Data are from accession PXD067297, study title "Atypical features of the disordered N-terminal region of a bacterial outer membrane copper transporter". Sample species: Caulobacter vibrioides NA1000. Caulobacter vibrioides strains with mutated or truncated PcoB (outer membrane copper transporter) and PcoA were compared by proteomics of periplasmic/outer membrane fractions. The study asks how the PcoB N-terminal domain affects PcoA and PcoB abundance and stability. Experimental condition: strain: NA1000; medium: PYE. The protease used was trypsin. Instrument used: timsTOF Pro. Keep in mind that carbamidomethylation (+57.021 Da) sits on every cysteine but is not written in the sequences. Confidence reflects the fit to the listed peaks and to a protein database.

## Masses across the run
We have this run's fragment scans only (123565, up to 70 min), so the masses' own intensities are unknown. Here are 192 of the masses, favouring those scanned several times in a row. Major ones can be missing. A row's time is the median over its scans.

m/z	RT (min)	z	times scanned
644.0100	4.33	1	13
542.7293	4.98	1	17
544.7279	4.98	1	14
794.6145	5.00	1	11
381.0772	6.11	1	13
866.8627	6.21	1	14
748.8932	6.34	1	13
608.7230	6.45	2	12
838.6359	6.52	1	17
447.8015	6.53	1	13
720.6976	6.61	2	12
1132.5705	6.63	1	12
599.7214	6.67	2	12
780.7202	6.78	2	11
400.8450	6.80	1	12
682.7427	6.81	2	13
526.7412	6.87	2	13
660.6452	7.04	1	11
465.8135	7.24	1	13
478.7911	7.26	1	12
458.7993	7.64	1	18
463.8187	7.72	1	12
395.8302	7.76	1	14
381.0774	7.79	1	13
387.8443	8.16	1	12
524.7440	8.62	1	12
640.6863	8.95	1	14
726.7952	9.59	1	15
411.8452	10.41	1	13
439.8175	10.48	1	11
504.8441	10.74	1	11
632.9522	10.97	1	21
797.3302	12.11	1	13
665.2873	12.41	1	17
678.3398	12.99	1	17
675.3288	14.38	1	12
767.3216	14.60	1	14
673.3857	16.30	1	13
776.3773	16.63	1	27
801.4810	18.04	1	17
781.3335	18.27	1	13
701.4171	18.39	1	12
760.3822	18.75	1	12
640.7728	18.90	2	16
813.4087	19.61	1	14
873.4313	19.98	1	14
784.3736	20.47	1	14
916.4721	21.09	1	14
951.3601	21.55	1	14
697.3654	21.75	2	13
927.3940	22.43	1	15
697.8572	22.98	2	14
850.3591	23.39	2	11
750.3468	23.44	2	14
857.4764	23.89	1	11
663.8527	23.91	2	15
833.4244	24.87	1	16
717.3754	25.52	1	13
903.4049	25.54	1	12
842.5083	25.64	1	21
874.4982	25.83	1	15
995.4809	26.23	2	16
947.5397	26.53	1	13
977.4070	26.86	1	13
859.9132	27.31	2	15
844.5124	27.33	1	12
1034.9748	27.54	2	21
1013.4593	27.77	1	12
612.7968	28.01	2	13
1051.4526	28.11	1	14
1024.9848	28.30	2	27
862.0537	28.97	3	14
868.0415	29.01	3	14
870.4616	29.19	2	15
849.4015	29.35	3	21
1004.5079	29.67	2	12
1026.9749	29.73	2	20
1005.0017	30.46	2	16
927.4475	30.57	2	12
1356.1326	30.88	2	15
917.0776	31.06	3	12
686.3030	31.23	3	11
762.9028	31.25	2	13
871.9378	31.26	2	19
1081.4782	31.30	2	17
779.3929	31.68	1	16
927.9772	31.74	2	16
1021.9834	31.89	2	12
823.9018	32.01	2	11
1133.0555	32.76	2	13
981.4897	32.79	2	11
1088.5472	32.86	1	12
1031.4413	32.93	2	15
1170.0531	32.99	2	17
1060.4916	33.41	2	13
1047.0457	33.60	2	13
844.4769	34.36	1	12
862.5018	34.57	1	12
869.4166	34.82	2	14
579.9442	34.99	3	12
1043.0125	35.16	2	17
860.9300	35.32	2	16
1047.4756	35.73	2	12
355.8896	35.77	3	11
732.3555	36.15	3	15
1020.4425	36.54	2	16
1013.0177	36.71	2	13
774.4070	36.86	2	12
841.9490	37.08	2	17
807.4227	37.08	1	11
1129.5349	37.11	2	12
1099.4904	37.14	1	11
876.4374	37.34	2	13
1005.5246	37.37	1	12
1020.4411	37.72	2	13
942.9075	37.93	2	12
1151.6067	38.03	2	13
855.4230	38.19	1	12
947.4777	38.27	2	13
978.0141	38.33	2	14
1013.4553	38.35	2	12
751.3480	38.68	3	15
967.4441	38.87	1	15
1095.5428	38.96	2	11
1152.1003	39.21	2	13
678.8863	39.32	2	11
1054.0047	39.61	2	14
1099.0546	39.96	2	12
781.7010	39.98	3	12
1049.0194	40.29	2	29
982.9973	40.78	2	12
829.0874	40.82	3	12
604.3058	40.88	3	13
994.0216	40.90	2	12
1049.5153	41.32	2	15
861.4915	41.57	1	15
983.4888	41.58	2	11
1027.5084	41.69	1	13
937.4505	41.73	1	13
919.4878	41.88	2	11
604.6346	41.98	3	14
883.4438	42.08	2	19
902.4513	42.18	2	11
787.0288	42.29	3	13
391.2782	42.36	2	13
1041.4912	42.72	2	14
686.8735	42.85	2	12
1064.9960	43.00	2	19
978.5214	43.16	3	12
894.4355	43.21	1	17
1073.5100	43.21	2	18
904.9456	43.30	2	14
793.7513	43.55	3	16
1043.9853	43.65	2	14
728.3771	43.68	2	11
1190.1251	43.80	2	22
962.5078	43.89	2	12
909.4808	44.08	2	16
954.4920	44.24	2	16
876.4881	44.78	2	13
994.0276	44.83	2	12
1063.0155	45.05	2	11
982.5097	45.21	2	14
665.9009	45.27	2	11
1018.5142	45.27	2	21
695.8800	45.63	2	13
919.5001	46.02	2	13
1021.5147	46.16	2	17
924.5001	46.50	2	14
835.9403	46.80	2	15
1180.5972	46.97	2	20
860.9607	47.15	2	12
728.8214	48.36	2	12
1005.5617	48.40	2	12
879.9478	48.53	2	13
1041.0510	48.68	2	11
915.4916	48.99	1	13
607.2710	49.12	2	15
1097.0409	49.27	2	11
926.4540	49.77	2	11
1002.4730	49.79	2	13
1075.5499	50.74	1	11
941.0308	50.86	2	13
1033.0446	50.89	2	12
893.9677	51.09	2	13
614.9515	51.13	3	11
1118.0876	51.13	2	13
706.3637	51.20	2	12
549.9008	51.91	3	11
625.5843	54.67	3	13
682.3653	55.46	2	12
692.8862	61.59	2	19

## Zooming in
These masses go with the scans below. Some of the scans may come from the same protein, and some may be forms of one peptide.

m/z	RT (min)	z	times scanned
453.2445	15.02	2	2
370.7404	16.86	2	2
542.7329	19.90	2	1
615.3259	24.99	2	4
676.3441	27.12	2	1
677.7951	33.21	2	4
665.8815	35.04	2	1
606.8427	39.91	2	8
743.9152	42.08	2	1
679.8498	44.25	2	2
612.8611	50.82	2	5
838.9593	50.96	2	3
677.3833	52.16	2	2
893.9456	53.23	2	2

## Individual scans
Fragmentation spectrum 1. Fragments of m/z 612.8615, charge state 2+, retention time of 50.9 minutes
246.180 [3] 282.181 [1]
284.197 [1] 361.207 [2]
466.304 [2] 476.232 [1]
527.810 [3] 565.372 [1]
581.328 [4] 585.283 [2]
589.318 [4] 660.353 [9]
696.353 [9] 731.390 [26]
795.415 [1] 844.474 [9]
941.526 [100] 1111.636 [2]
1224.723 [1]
Call: LGIPLAALDDVK (0.99)
From: Ribose-5-phosphate isomerase A (rpiA, B8GYT0)
Explained peaks: y(2) (246.180) | y(3) (361.207) | y(4) (476.232) | y(5) (589.318) | y(6) (660.353) | y(7) (731.390) | y(8) (844.474) | y(9) (941.526) | y(10)^2 (527.810) | y(11) (1111.636) | b(3) (284.197) | b(6) (565.372) | precursor (1224.723) | int(PLA) (282.181) | int(PLAAL) (466.304) | int(PLAALD) (581.328)

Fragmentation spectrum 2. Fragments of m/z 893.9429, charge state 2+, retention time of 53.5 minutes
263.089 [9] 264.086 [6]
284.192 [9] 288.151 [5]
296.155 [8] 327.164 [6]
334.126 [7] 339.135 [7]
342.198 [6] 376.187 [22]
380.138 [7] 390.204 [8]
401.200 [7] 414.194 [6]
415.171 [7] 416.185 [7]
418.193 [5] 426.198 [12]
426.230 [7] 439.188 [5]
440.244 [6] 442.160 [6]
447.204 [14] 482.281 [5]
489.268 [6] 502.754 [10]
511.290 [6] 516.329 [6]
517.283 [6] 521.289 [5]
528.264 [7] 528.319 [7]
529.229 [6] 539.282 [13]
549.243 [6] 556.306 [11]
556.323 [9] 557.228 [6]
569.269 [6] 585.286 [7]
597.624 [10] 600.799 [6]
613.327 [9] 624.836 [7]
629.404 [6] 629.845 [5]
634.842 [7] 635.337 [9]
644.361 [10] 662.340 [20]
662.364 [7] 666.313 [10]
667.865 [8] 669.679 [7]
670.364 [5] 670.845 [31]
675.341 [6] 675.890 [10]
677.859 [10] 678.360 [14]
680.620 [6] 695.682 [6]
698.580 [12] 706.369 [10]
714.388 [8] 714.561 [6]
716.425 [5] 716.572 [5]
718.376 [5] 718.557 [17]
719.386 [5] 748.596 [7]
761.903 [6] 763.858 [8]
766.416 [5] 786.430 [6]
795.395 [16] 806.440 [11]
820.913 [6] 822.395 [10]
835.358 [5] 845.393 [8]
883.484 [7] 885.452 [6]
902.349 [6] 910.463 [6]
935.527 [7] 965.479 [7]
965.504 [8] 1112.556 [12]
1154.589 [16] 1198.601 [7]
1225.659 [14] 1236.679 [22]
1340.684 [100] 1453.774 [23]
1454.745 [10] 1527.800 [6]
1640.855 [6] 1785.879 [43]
Call: SVTGVVDHGLFLDLADE (0.99)
From: Ribose-5-phosphate isomerase A (rpiA, B8GYT0)
Explained peaks: y(2) (263.089) | y(3) (334.126) | y(4) (447.204) | y(7) (822.395) | b(3) (288.151) | b(8) (795.395) | b(10) (965.504) | b(11) (1112.556) | b(12) (1225.659) | b(12)^2 (613.327) | b(13) (1340.684) | b(13)^2 (670.845) | b(14) (1453.774) | b(4)-H2O (327.164) | b(5)-H2O (426.230) | b(14)-H2O^2 (718.376) | int(FLD) (376.187) | int(LFLD) (489.268)

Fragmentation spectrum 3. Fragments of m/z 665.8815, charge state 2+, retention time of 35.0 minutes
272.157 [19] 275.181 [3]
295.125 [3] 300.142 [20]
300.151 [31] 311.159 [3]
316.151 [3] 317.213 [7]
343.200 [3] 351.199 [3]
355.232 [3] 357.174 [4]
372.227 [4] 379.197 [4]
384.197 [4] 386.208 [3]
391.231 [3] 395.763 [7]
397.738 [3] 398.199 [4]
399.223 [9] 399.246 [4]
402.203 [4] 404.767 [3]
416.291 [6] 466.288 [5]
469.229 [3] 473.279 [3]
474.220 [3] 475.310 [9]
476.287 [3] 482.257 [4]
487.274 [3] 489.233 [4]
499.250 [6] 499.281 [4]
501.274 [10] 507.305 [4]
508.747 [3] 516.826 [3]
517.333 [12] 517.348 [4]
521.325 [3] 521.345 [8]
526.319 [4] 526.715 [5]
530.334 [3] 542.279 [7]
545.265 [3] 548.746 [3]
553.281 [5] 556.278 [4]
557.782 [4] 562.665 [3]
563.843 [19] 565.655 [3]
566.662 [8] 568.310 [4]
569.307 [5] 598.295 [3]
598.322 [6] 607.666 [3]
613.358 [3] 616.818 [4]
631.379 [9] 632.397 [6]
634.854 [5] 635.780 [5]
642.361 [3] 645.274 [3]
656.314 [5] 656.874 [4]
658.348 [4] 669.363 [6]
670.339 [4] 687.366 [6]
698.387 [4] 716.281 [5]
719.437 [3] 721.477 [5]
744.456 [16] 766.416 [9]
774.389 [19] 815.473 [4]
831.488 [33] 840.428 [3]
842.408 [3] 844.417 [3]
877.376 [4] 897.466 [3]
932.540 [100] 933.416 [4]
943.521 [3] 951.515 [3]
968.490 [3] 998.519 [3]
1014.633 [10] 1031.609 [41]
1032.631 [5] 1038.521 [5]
Call: DALVTSINTVAVK (0.99)
From: Multimodular transpeptidase-transglycosylase PbpC (pbpC, A0A0H3CES2)
Explained peaks: y(3) (317.213) | y(4) (416.291) | y(5) (517.333) | y(6) (631.379) | y(7) (744.456) | y(8) (831.488) | y(9) (932.540) | y(10) (1031.609) | b(3) (300.151) | b(4) (399.223) | y(6)-H2O (613.358) | y(10)-H2O^2 (507.305) | y(11)-H2O^2 (563.843) | b(5)-H2O (482.257) | b(9)-H2O (897.466) | a(3) (272.157) | precursor-H2O^2 (656.874)

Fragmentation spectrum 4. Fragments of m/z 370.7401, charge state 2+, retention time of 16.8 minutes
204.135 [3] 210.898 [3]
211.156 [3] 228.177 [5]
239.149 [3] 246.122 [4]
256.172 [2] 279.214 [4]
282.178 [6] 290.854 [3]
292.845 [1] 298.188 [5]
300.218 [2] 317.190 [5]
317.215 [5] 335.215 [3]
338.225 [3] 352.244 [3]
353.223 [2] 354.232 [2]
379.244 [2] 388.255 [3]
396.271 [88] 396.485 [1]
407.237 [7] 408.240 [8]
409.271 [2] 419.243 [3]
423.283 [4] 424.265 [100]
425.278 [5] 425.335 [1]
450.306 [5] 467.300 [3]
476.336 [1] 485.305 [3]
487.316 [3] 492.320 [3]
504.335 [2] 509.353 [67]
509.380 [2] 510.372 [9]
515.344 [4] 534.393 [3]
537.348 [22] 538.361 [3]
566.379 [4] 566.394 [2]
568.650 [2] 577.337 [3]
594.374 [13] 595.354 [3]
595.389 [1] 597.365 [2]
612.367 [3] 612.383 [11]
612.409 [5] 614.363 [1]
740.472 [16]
Call: RVPALGK (0.95)
From: Ribose-5-phosphate isomerase A (rpiA, B8GYT0)
Explained peaks: y(2) (204.135) | y(3) (317.215) | y(4) (388.255) | y(5) (485.305) | b(2) (256.172) | b(3) (353.223) | b(4) (424.265) | b(5) (537.348) | b(6) (594.374) | b(2)-NH3 (239.149) | b(3)-H2O (335.215) | b(4)-NH3 (407.237) | b(6)-NH3 (577.337) | a(2) (228.177) | a(4) (396.271) | a(5) (509.353) | precursor (740.472) | int(PAL) (282.178)

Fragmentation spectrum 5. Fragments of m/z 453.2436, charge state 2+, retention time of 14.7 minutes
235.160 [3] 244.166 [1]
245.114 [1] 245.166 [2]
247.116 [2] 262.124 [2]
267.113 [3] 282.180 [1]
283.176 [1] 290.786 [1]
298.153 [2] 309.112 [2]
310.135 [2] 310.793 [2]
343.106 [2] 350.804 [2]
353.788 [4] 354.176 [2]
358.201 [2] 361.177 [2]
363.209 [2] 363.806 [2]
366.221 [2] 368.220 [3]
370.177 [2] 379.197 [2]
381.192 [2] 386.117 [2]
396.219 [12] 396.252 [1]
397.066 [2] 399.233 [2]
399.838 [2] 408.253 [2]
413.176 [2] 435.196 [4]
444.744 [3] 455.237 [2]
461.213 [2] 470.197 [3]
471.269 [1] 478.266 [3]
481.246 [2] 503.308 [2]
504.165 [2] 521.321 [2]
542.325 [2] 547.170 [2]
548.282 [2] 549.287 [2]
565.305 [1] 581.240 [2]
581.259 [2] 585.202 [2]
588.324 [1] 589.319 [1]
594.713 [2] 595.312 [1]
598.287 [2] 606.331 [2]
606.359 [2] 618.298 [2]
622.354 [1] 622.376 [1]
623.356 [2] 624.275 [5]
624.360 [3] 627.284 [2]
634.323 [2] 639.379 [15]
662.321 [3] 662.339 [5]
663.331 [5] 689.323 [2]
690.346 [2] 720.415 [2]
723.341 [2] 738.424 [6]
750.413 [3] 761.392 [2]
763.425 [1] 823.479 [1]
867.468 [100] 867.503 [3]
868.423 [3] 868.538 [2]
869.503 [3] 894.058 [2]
Call: HEPAINPK (0.60)
From: Gluconate 2-dehydrogenase/glyoxylate reductase/hydroxypyruvate reductase (CCNA_03838, A0A0H3CE75), if the peptide is right
Explained peaks: y(2) (244.166) | y(3) (358.201) | y(5) (542.325) | y(6) (639.379) | b(2) (267.113) | b(4) (435.196) | b(5) (548.282) | b(6) (662.321) | y(6)-NH3 (622.354) | y(7)-H2O (750.413) | a(6) (634.323)

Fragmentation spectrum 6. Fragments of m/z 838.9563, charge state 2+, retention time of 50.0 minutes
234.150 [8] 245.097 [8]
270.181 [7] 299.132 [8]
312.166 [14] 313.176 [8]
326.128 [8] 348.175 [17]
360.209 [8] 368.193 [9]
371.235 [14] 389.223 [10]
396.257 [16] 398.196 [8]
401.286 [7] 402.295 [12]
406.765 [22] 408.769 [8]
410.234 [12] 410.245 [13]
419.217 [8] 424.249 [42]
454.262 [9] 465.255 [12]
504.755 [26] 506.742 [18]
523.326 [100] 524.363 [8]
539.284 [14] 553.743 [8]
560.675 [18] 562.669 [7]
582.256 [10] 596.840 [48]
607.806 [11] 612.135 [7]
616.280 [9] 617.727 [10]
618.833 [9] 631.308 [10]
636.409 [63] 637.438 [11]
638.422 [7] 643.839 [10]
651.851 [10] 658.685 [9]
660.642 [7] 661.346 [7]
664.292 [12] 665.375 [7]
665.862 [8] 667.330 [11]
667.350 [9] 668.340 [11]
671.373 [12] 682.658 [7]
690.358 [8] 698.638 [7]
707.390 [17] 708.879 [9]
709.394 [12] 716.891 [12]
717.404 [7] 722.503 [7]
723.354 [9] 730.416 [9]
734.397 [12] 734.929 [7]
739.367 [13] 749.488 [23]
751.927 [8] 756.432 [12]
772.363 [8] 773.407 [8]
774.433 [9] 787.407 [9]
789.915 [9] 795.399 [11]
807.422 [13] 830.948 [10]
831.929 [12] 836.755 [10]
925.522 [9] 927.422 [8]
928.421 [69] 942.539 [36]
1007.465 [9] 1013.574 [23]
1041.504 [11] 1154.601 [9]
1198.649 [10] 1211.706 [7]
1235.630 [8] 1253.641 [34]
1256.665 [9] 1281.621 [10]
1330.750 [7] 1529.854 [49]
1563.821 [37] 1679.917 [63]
Call: LPNVVLLPHMGSATVE (0.99)
From: Gluconate 2-dehydrogenase/glyoxylate reductase/hydroxypyruvate reductase (CCNA_03838, A0A0H3CE75)
Explained peaks: y(3) (348.175) | y(4) (419.217) | y(9) (928.421) | y(10) (1041.504) | y(11) (1154.601) | y(12) (1253.641) | y(15) (1563.821) | b(4) (424.249) | b(5) (523.326) | b(6) (636.409) | b(7) (749.488) | b(13)^2 (665.375) | b(15) (1529.854) | y(12)-H2O (1235.630) | y(15)-H2O^2 (773.407) | b(14)-NH3^2 (707.390) | b(15)-H2O^2 (756.432) | int(HMG) (326.128)

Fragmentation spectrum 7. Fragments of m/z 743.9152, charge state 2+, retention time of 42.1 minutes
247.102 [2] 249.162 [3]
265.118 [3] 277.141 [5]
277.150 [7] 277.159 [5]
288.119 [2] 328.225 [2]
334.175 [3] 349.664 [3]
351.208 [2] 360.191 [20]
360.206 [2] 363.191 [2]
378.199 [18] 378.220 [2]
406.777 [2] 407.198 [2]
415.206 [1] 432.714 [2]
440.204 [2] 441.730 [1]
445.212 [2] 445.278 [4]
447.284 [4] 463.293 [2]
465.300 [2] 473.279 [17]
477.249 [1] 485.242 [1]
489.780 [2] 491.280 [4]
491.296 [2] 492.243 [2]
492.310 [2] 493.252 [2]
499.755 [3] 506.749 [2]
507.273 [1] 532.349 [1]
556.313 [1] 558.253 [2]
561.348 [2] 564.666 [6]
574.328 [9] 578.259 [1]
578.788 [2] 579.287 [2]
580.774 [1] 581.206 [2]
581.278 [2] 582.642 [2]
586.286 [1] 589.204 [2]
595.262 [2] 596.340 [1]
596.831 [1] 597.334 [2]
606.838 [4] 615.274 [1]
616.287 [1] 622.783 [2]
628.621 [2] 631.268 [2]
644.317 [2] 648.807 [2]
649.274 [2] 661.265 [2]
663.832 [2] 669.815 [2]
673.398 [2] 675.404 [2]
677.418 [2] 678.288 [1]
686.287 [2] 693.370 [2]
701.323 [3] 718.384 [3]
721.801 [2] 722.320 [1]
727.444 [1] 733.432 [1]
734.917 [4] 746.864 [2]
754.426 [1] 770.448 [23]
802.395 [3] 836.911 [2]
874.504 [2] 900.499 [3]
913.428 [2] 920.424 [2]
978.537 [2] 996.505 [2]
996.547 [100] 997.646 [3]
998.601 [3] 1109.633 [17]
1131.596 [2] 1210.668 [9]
Call: LYTLPEPVTLNAR (0.99)
From: DUF4139 domain-containing protein (CCNA_01089, A0A0H3C7A5)
Explained peaks: y(3) (360.206) | y(4) (473.279) | y(5) (574.328) | y(6) (673.398) | y(7) (770.448) | y(9) (996.547) | y(10) (1109.633) | y(11) (1210.668) | b(2) (277.159) | b(3) (378.199) | b(4) (491.280) | y(5)-H2O (556.313) | y(8)-NH3^2 (441.730) | y(9)-H2O (978.537) | y(9)-H2O^2 (489.780) | y(11)-H2O^2 (596.831) | y(11)-NH3^2 (597.334) | b(3)-H2O (360.191) | a(2) (249.162) | a(4) (463.293) | precursor-H2O^2 (734.917) | int(YT) (265.118) | int(PVTLNA) (596.340)

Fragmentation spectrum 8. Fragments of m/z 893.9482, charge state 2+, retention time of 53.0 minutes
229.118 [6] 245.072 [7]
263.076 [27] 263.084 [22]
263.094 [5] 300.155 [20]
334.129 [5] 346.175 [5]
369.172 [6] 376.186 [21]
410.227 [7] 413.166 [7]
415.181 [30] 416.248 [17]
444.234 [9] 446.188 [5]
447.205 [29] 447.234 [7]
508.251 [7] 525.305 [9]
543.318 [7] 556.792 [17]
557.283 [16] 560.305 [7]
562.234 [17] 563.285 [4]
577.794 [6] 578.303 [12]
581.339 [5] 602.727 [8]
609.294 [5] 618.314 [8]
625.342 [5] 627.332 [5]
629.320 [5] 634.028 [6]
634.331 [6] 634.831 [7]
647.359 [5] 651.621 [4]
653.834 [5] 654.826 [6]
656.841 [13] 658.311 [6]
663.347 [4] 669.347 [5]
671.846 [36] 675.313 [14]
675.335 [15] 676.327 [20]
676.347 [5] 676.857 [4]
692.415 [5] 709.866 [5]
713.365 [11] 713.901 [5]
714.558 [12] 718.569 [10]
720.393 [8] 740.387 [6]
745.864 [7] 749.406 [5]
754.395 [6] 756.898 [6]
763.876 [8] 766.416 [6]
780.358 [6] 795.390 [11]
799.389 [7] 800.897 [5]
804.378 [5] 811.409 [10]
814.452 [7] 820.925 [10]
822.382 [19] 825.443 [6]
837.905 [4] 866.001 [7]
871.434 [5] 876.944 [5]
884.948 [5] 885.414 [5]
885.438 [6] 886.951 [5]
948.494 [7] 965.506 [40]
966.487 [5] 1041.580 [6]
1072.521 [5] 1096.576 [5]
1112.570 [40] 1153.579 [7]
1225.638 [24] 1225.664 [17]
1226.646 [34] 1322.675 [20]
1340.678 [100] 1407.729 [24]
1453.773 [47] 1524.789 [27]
The same precursor as scan 2 and at about the same time. The peaks in common include that scan's b(11), b(12), b(13), b(14), y(2), y(3), y(4) and y(7).
Call: SVTGVVDHGLFLDLADE (0.99)
From: Ribose-5-phosphate isomerase A (rpiA, B8GYT0)
Explained peaks: y(2) (263.084) | y(3) (334.129) | y(4) (447.205) | y(5) (562.234) | y(6) (675.313) | y(7) (822.382) | y(15)^2 (800.897) | b(6) (543.318) | b(8) (795.390) | b(10) (965.506) | b(11) (1112.570) | b(11)^2 (556.792) | b(12) (1225.664) | b(13) (1340.678) | b(14) (1453.773) | b(15) (1524.789) | y(2)-H2O (245.072) | y(7)-H2O (804.378) | b(6)-H2O (525.305) | b(13)-H2O (1322.675) | b(16)-H2O^2 (811.409) | precursor-H2O^2 (884.948) | precursor-NH3^2 (885.438) | int(LD) (229.118) | int(DLA) (300.155) | int(FLD) (376.186) | int(DLAD) (415.181)

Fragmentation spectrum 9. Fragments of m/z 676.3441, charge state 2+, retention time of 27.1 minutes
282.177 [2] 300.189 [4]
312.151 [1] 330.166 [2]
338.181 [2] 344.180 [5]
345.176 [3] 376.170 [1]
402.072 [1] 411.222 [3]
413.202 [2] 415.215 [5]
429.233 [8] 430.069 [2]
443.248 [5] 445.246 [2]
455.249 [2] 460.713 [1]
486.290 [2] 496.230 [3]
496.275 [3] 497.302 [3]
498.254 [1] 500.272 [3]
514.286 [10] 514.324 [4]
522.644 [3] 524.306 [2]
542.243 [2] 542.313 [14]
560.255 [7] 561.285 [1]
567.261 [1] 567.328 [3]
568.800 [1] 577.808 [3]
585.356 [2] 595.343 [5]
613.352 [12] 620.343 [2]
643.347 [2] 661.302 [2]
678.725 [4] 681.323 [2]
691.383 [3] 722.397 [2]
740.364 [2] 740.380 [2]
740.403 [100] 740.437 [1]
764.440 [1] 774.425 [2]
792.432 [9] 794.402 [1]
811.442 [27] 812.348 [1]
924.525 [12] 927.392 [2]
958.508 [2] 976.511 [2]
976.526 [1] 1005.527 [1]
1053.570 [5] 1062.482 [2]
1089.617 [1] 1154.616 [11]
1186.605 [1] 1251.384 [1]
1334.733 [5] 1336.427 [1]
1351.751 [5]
Call: LNHVGVATPSIDE (0.90)
From: Methylmalonyl CoA epimerase (CCNA_02011, A0A0H3C7Z1)
Explained peaks: y(3) (376.170) | y(5) (560.255) | y(6) (661.302) | b(6) (620.343) | b(7) (691.383) | b(8) (792.432) | b(9)^2 (445.246) | b(10) (976.526) | y(5)-H2O (542.243) | b(8)-H2O (774.425) | b(10)-H2O (958.508) | b(12)-H2O (1186.605) | a(8) (764.440)

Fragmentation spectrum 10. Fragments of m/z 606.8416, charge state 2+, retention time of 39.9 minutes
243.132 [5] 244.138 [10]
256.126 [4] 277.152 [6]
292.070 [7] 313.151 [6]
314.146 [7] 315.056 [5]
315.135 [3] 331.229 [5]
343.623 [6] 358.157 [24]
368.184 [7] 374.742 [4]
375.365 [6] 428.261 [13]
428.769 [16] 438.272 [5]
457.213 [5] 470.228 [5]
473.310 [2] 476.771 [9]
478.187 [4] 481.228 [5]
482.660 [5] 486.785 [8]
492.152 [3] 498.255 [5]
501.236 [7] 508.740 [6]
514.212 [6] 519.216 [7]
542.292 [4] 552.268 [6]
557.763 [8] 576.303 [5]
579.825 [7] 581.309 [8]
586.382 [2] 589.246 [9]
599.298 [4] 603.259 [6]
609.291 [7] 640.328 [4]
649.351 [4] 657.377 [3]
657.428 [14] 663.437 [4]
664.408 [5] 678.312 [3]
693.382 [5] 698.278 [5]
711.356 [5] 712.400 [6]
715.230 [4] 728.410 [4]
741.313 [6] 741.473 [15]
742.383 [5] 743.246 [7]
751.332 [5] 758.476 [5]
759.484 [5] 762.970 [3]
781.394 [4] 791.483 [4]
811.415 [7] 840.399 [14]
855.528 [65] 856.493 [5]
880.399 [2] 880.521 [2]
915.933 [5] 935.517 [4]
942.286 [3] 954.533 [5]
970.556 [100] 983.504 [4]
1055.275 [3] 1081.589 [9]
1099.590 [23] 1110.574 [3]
Call: IEDPTALAAALK (0.99)
From: Ribose-5-phosphate isomerase A (rpiA, B8GYT0)
Explained peaks: y(3) (331.229) | y(5) (473.310) | y(6) (586.382) | y(7) (657.428) | y(8) (758.476) | y(9) (855.528) | y(9)^2 (428.261) | y(10) (970.556) | y(11) (1099.590) | b(2) (243.132) | b(3) (358.157) | b(8) (811.415) | y(10)-H2O^2 (476.771) | y(11)-H2O (1081.589) | b(6)-H2O (609.291)

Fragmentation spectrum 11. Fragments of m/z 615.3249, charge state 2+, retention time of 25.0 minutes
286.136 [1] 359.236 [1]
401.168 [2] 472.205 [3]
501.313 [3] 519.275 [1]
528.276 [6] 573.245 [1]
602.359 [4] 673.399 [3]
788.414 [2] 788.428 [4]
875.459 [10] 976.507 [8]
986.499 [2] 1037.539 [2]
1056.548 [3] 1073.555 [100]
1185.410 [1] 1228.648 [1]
Call: GVPTSDATAALAR (0.99)
From: Ribose-5-phosphate isomerase A (rpiA, B8GYT0)
Explained peaks: y(3) (359.236) | y(5) (501.313) | y(6) (602.359) | y(7) (673.399) | y(8) (788.428) | y(9) (875.459) | y(10) (976.507) | y(11) (1073.555) | y(11)-NH3 (1056.548) | y(11)-H2O^2 (528.276) | b(12)-H2O (1037.539) | int(PTSD) (401.168) | int(PTSDA) (472.205)

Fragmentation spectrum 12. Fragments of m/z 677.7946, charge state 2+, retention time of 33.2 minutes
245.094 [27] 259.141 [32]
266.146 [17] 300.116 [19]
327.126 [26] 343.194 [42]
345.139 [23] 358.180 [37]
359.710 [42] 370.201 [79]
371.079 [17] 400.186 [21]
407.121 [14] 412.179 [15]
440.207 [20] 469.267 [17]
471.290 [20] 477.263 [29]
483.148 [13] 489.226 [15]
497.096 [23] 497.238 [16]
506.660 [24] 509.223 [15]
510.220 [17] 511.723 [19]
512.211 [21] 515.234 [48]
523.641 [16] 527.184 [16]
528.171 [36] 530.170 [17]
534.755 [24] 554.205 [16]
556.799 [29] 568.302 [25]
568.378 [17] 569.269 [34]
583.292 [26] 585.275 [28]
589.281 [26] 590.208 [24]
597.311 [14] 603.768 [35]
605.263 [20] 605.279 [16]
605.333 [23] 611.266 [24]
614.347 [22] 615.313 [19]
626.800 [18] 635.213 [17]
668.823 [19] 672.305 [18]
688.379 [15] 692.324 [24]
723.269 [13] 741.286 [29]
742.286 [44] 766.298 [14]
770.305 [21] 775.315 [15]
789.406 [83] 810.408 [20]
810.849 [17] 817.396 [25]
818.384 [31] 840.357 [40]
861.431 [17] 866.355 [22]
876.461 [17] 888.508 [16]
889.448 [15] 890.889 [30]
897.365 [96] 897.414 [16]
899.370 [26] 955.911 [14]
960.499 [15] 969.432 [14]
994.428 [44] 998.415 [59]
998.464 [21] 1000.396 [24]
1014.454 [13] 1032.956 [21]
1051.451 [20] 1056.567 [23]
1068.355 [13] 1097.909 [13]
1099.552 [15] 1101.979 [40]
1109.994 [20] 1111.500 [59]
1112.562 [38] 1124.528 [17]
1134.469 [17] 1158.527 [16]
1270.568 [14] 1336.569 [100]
Call: unknown

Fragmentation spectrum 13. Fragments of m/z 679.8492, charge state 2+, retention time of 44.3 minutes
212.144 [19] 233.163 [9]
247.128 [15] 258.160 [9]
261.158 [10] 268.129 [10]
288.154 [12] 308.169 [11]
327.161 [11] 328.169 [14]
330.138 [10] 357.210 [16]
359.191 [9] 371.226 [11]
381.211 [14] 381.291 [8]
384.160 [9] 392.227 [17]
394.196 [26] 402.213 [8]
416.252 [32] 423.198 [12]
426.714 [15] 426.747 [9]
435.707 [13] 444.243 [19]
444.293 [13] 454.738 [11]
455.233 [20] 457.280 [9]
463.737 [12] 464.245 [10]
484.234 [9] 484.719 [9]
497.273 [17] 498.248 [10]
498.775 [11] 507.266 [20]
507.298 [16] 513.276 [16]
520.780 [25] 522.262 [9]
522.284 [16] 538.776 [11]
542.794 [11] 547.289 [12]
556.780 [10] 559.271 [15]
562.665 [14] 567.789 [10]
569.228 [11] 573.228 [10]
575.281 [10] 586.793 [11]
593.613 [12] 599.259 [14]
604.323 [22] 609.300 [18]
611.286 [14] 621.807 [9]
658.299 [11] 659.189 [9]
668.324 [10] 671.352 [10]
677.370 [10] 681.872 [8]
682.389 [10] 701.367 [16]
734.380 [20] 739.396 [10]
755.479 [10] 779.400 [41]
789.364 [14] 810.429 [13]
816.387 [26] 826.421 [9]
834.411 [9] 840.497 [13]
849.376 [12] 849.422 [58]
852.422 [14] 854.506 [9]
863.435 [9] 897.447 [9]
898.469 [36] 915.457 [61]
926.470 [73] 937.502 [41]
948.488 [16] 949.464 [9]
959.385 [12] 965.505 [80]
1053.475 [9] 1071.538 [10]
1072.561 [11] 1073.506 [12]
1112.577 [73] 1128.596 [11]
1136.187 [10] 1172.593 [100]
Relative to scan 2, this peptide measures about 428.19 Da lighter. Recurring here: scan 2's b(3), b(10) and b(11).
Call: SVTGVVDHGLFLD (0.99)
From: Ribose-5-phosphate isomerase A (rpiA, B8GYT0)
Explained peaks: y(2) (247.128) | y(3) (394.196) | y(6) (701.367) | y(7) (816.387) | y(8) (915.457) | y(10) (1071.538) | y(11) (1172.593) | y(11)^2 (586.793) | b(3) (288.154) | b(5) (444.243) | b(9) (852.422) | b(9)^2 (426.714) | b(10) (965.505) | b(11) (1112.577) | b(11)^2 (556.780) | y(8)-H2O (897.447) | b(4)-H2O (327.161) | b(9)-H2O (834.411) | b(12)-H2O^2 (604.323) | a(5) (416.252) | int(HGL) (308.169) | int(VTGV) (357.210) | int(DHGL) (423.198)

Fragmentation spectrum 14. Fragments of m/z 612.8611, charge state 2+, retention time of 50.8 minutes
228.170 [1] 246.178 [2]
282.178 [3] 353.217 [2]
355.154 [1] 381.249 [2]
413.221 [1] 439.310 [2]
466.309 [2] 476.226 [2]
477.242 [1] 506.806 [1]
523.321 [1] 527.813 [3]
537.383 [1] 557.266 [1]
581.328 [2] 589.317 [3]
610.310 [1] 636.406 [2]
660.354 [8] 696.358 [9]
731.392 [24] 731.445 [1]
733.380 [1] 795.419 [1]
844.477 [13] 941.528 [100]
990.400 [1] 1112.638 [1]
The same precursor as scan 1 and at about the same time. Shared peaks include scan 1's y(2), y(5), y(6), y(7), y(8), y(9) and y(10)^2.
Call: LGIPLAALDDVK (0.99)
From: Ribose-5-phosphate isomerase A (rpiA, B8GYT0)
Explained peaks: y(2) (246.178) | y(5) (589.317) | y(6) (660.354) | y(7) (731.392) | y(8) (844.477) | y(9) (941.528) | y(10)^2 (527.813) | b(4) (381.249) | b(7) (636.406) | y(2)-H2O (228.170) | int(PLA) (282.178) | int(PLAA) (353.217) | int(PLAALD) (581.328)

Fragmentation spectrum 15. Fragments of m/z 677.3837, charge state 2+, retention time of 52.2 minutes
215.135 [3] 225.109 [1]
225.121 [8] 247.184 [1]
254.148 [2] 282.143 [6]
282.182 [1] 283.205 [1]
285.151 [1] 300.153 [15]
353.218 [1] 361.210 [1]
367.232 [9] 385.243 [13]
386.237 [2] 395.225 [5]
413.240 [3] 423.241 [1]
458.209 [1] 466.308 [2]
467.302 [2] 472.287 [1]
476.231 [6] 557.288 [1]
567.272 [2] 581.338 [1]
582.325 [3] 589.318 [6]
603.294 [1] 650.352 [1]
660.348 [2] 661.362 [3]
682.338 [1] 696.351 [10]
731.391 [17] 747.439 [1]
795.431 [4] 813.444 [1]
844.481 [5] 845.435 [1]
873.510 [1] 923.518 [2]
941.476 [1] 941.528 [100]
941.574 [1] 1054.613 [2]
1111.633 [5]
Relative to scan 1, this peptide measures about 129.04 Da heavier. Shared peaks include scan 1's y(3), y(4), y(5), y(6), y(7), y(8), y(9) and y(11). Shifted by that mass: that scan's b(3) to 413.240 (b(4) here).
Call: ELGIPLAALDDVK (0.99)
From: Ribose-5-phosphate isomerase A (rpiA, B8GYT0)
Explained peaks: y(3) (361.210) | y(4) (476.231) | y(5) (589.318) | y(6) (660.348) | y(7) (731.391) | y(8) (844.481) | y(9) (941.528) | y(10) (1054.613) | y(11) (1111.633) | b(3) (300.153) | b(4) (413.240) | y(9)-H2O (923.518) | b(2)-H2O (225.121) | b(3)-H2O (282.143) | b(4)-H2O (395.225) | b(8)-H2O (747.439) | a(2) (215.135) | a(4) (385.243) | int(PLA) (282.182) | int(PLAA) (353.218)

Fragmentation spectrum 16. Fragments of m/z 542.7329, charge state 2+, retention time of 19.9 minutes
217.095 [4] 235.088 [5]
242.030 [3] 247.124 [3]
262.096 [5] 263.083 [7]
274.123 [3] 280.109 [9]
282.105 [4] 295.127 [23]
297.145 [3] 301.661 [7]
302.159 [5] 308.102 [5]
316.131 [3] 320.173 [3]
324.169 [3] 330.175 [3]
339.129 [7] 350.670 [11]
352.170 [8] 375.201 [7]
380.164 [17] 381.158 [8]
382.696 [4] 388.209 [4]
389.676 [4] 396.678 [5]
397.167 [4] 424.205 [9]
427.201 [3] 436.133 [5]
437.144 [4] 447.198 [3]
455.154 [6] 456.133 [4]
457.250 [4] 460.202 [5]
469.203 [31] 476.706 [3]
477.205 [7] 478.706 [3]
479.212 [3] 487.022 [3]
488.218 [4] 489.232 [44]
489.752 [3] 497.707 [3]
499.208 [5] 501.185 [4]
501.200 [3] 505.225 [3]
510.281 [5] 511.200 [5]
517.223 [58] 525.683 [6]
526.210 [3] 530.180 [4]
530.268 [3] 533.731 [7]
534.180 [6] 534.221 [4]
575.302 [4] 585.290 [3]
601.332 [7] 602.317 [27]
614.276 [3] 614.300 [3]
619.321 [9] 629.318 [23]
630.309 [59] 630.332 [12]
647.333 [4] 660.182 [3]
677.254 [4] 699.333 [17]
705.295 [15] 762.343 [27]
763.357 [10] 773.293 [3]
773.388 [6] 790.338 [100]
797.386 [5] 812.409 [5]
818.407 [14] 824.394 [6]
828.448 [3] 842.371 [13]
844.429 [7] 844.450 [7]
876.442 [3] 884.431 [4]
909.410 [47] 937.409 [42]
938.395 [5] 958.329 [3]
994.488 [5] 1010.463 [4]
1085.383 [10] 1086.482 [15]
Call: GGQHHICFE (0.99)
From: Methylmalonyl CoA epimerase (CCNA_02011, A0A0H3C7Z1)
Explained peaks: y(2) (295.127) | y(3) (455.154) | y(5) (705.295) | y(6) (842.371) | b(4) (380.164) | b(5) (517.223) | b(6) (630.309) | b(7) (790.338) | b(8) (937.409) | b(8)^2 (469.203) | y(3)-H2O (437.144) | y(7)-H2O^2 (476.706) | y(7)-NH3^2 (477.205) | y(8)-H2O^2 (505.225) | b(5)-H2O (499.208) | b(8)-H2O^2 (460.202) | a(4) (352.170) | a(5) (489.232) | a(7) (762.343) | a(8) (909.410) | precursor-H2O^2 (533.731) | precursor-NH3^2 (534.221) | int(CF-CO) (280.109) | int(CF) (308.102) | int(HHI) (388.209)

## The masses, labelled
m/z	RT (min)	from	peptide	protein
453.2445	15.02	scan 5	HEPAINPK (uncertain)	Gluconate 2-dehydrogenase/glyoxylate reductase/hydroxypyruvate reductase (A0A0H3CE75), if the peptide is right
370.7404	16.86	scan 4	RVPALGK	rpiA
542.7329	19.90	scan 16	GGQHHICFE	Methylmalonyl CoA epimerase (A0A0H3C7Z1)
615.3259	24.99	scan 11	GVPTSDATAALAR	rpiA
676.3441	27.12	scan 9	LNHVGVATPSIDE	Methylmalonyl CoA epimerase (A0A0H3C7Z1)
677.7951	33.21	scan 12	no label	-
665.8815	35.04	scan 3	DALVTSINTVAVK	pbpC
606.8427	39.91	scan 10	IEDPTALAAALK	rpiA
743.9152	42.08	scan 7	LYTLPEPVTLNAR	DUF4139 domain-containing protein (A0A0H3C7A5)
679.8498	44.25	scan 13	SVTGVVDHGLFLD	rpiA
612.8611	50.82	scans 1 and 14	LGIPLAALDDVK	rpiA
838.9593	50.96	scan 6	LPNVVLLPHMGSATVE	Gluconate 2-dehydrogenase/glyoxylate reductase/hydroxypyruvate reductase (A0A0H3CE75)
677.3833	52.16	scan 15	ELGIPLAALDDVK	rpiA
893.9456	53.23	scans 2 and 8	SVTGVVDHGLFLDLADE	rpiA

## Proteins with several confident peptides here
- Scans 1, 2, 4, 8, 10, 11, 13, 14 and 15: 7 peptides of Ribose-5-phosphate isomerase A (rpiA, B8GYT0). These scans cover residues 49-74, 122-128 and 185-213 of its 227 residues.
- Scans 9 and 16: 2 peptides of Methylmalonyl CoA epimerase (CCNA_02011, A0A0H3C7Z1). These scans cover residues 5-17 and 76-84 of its 139 residues.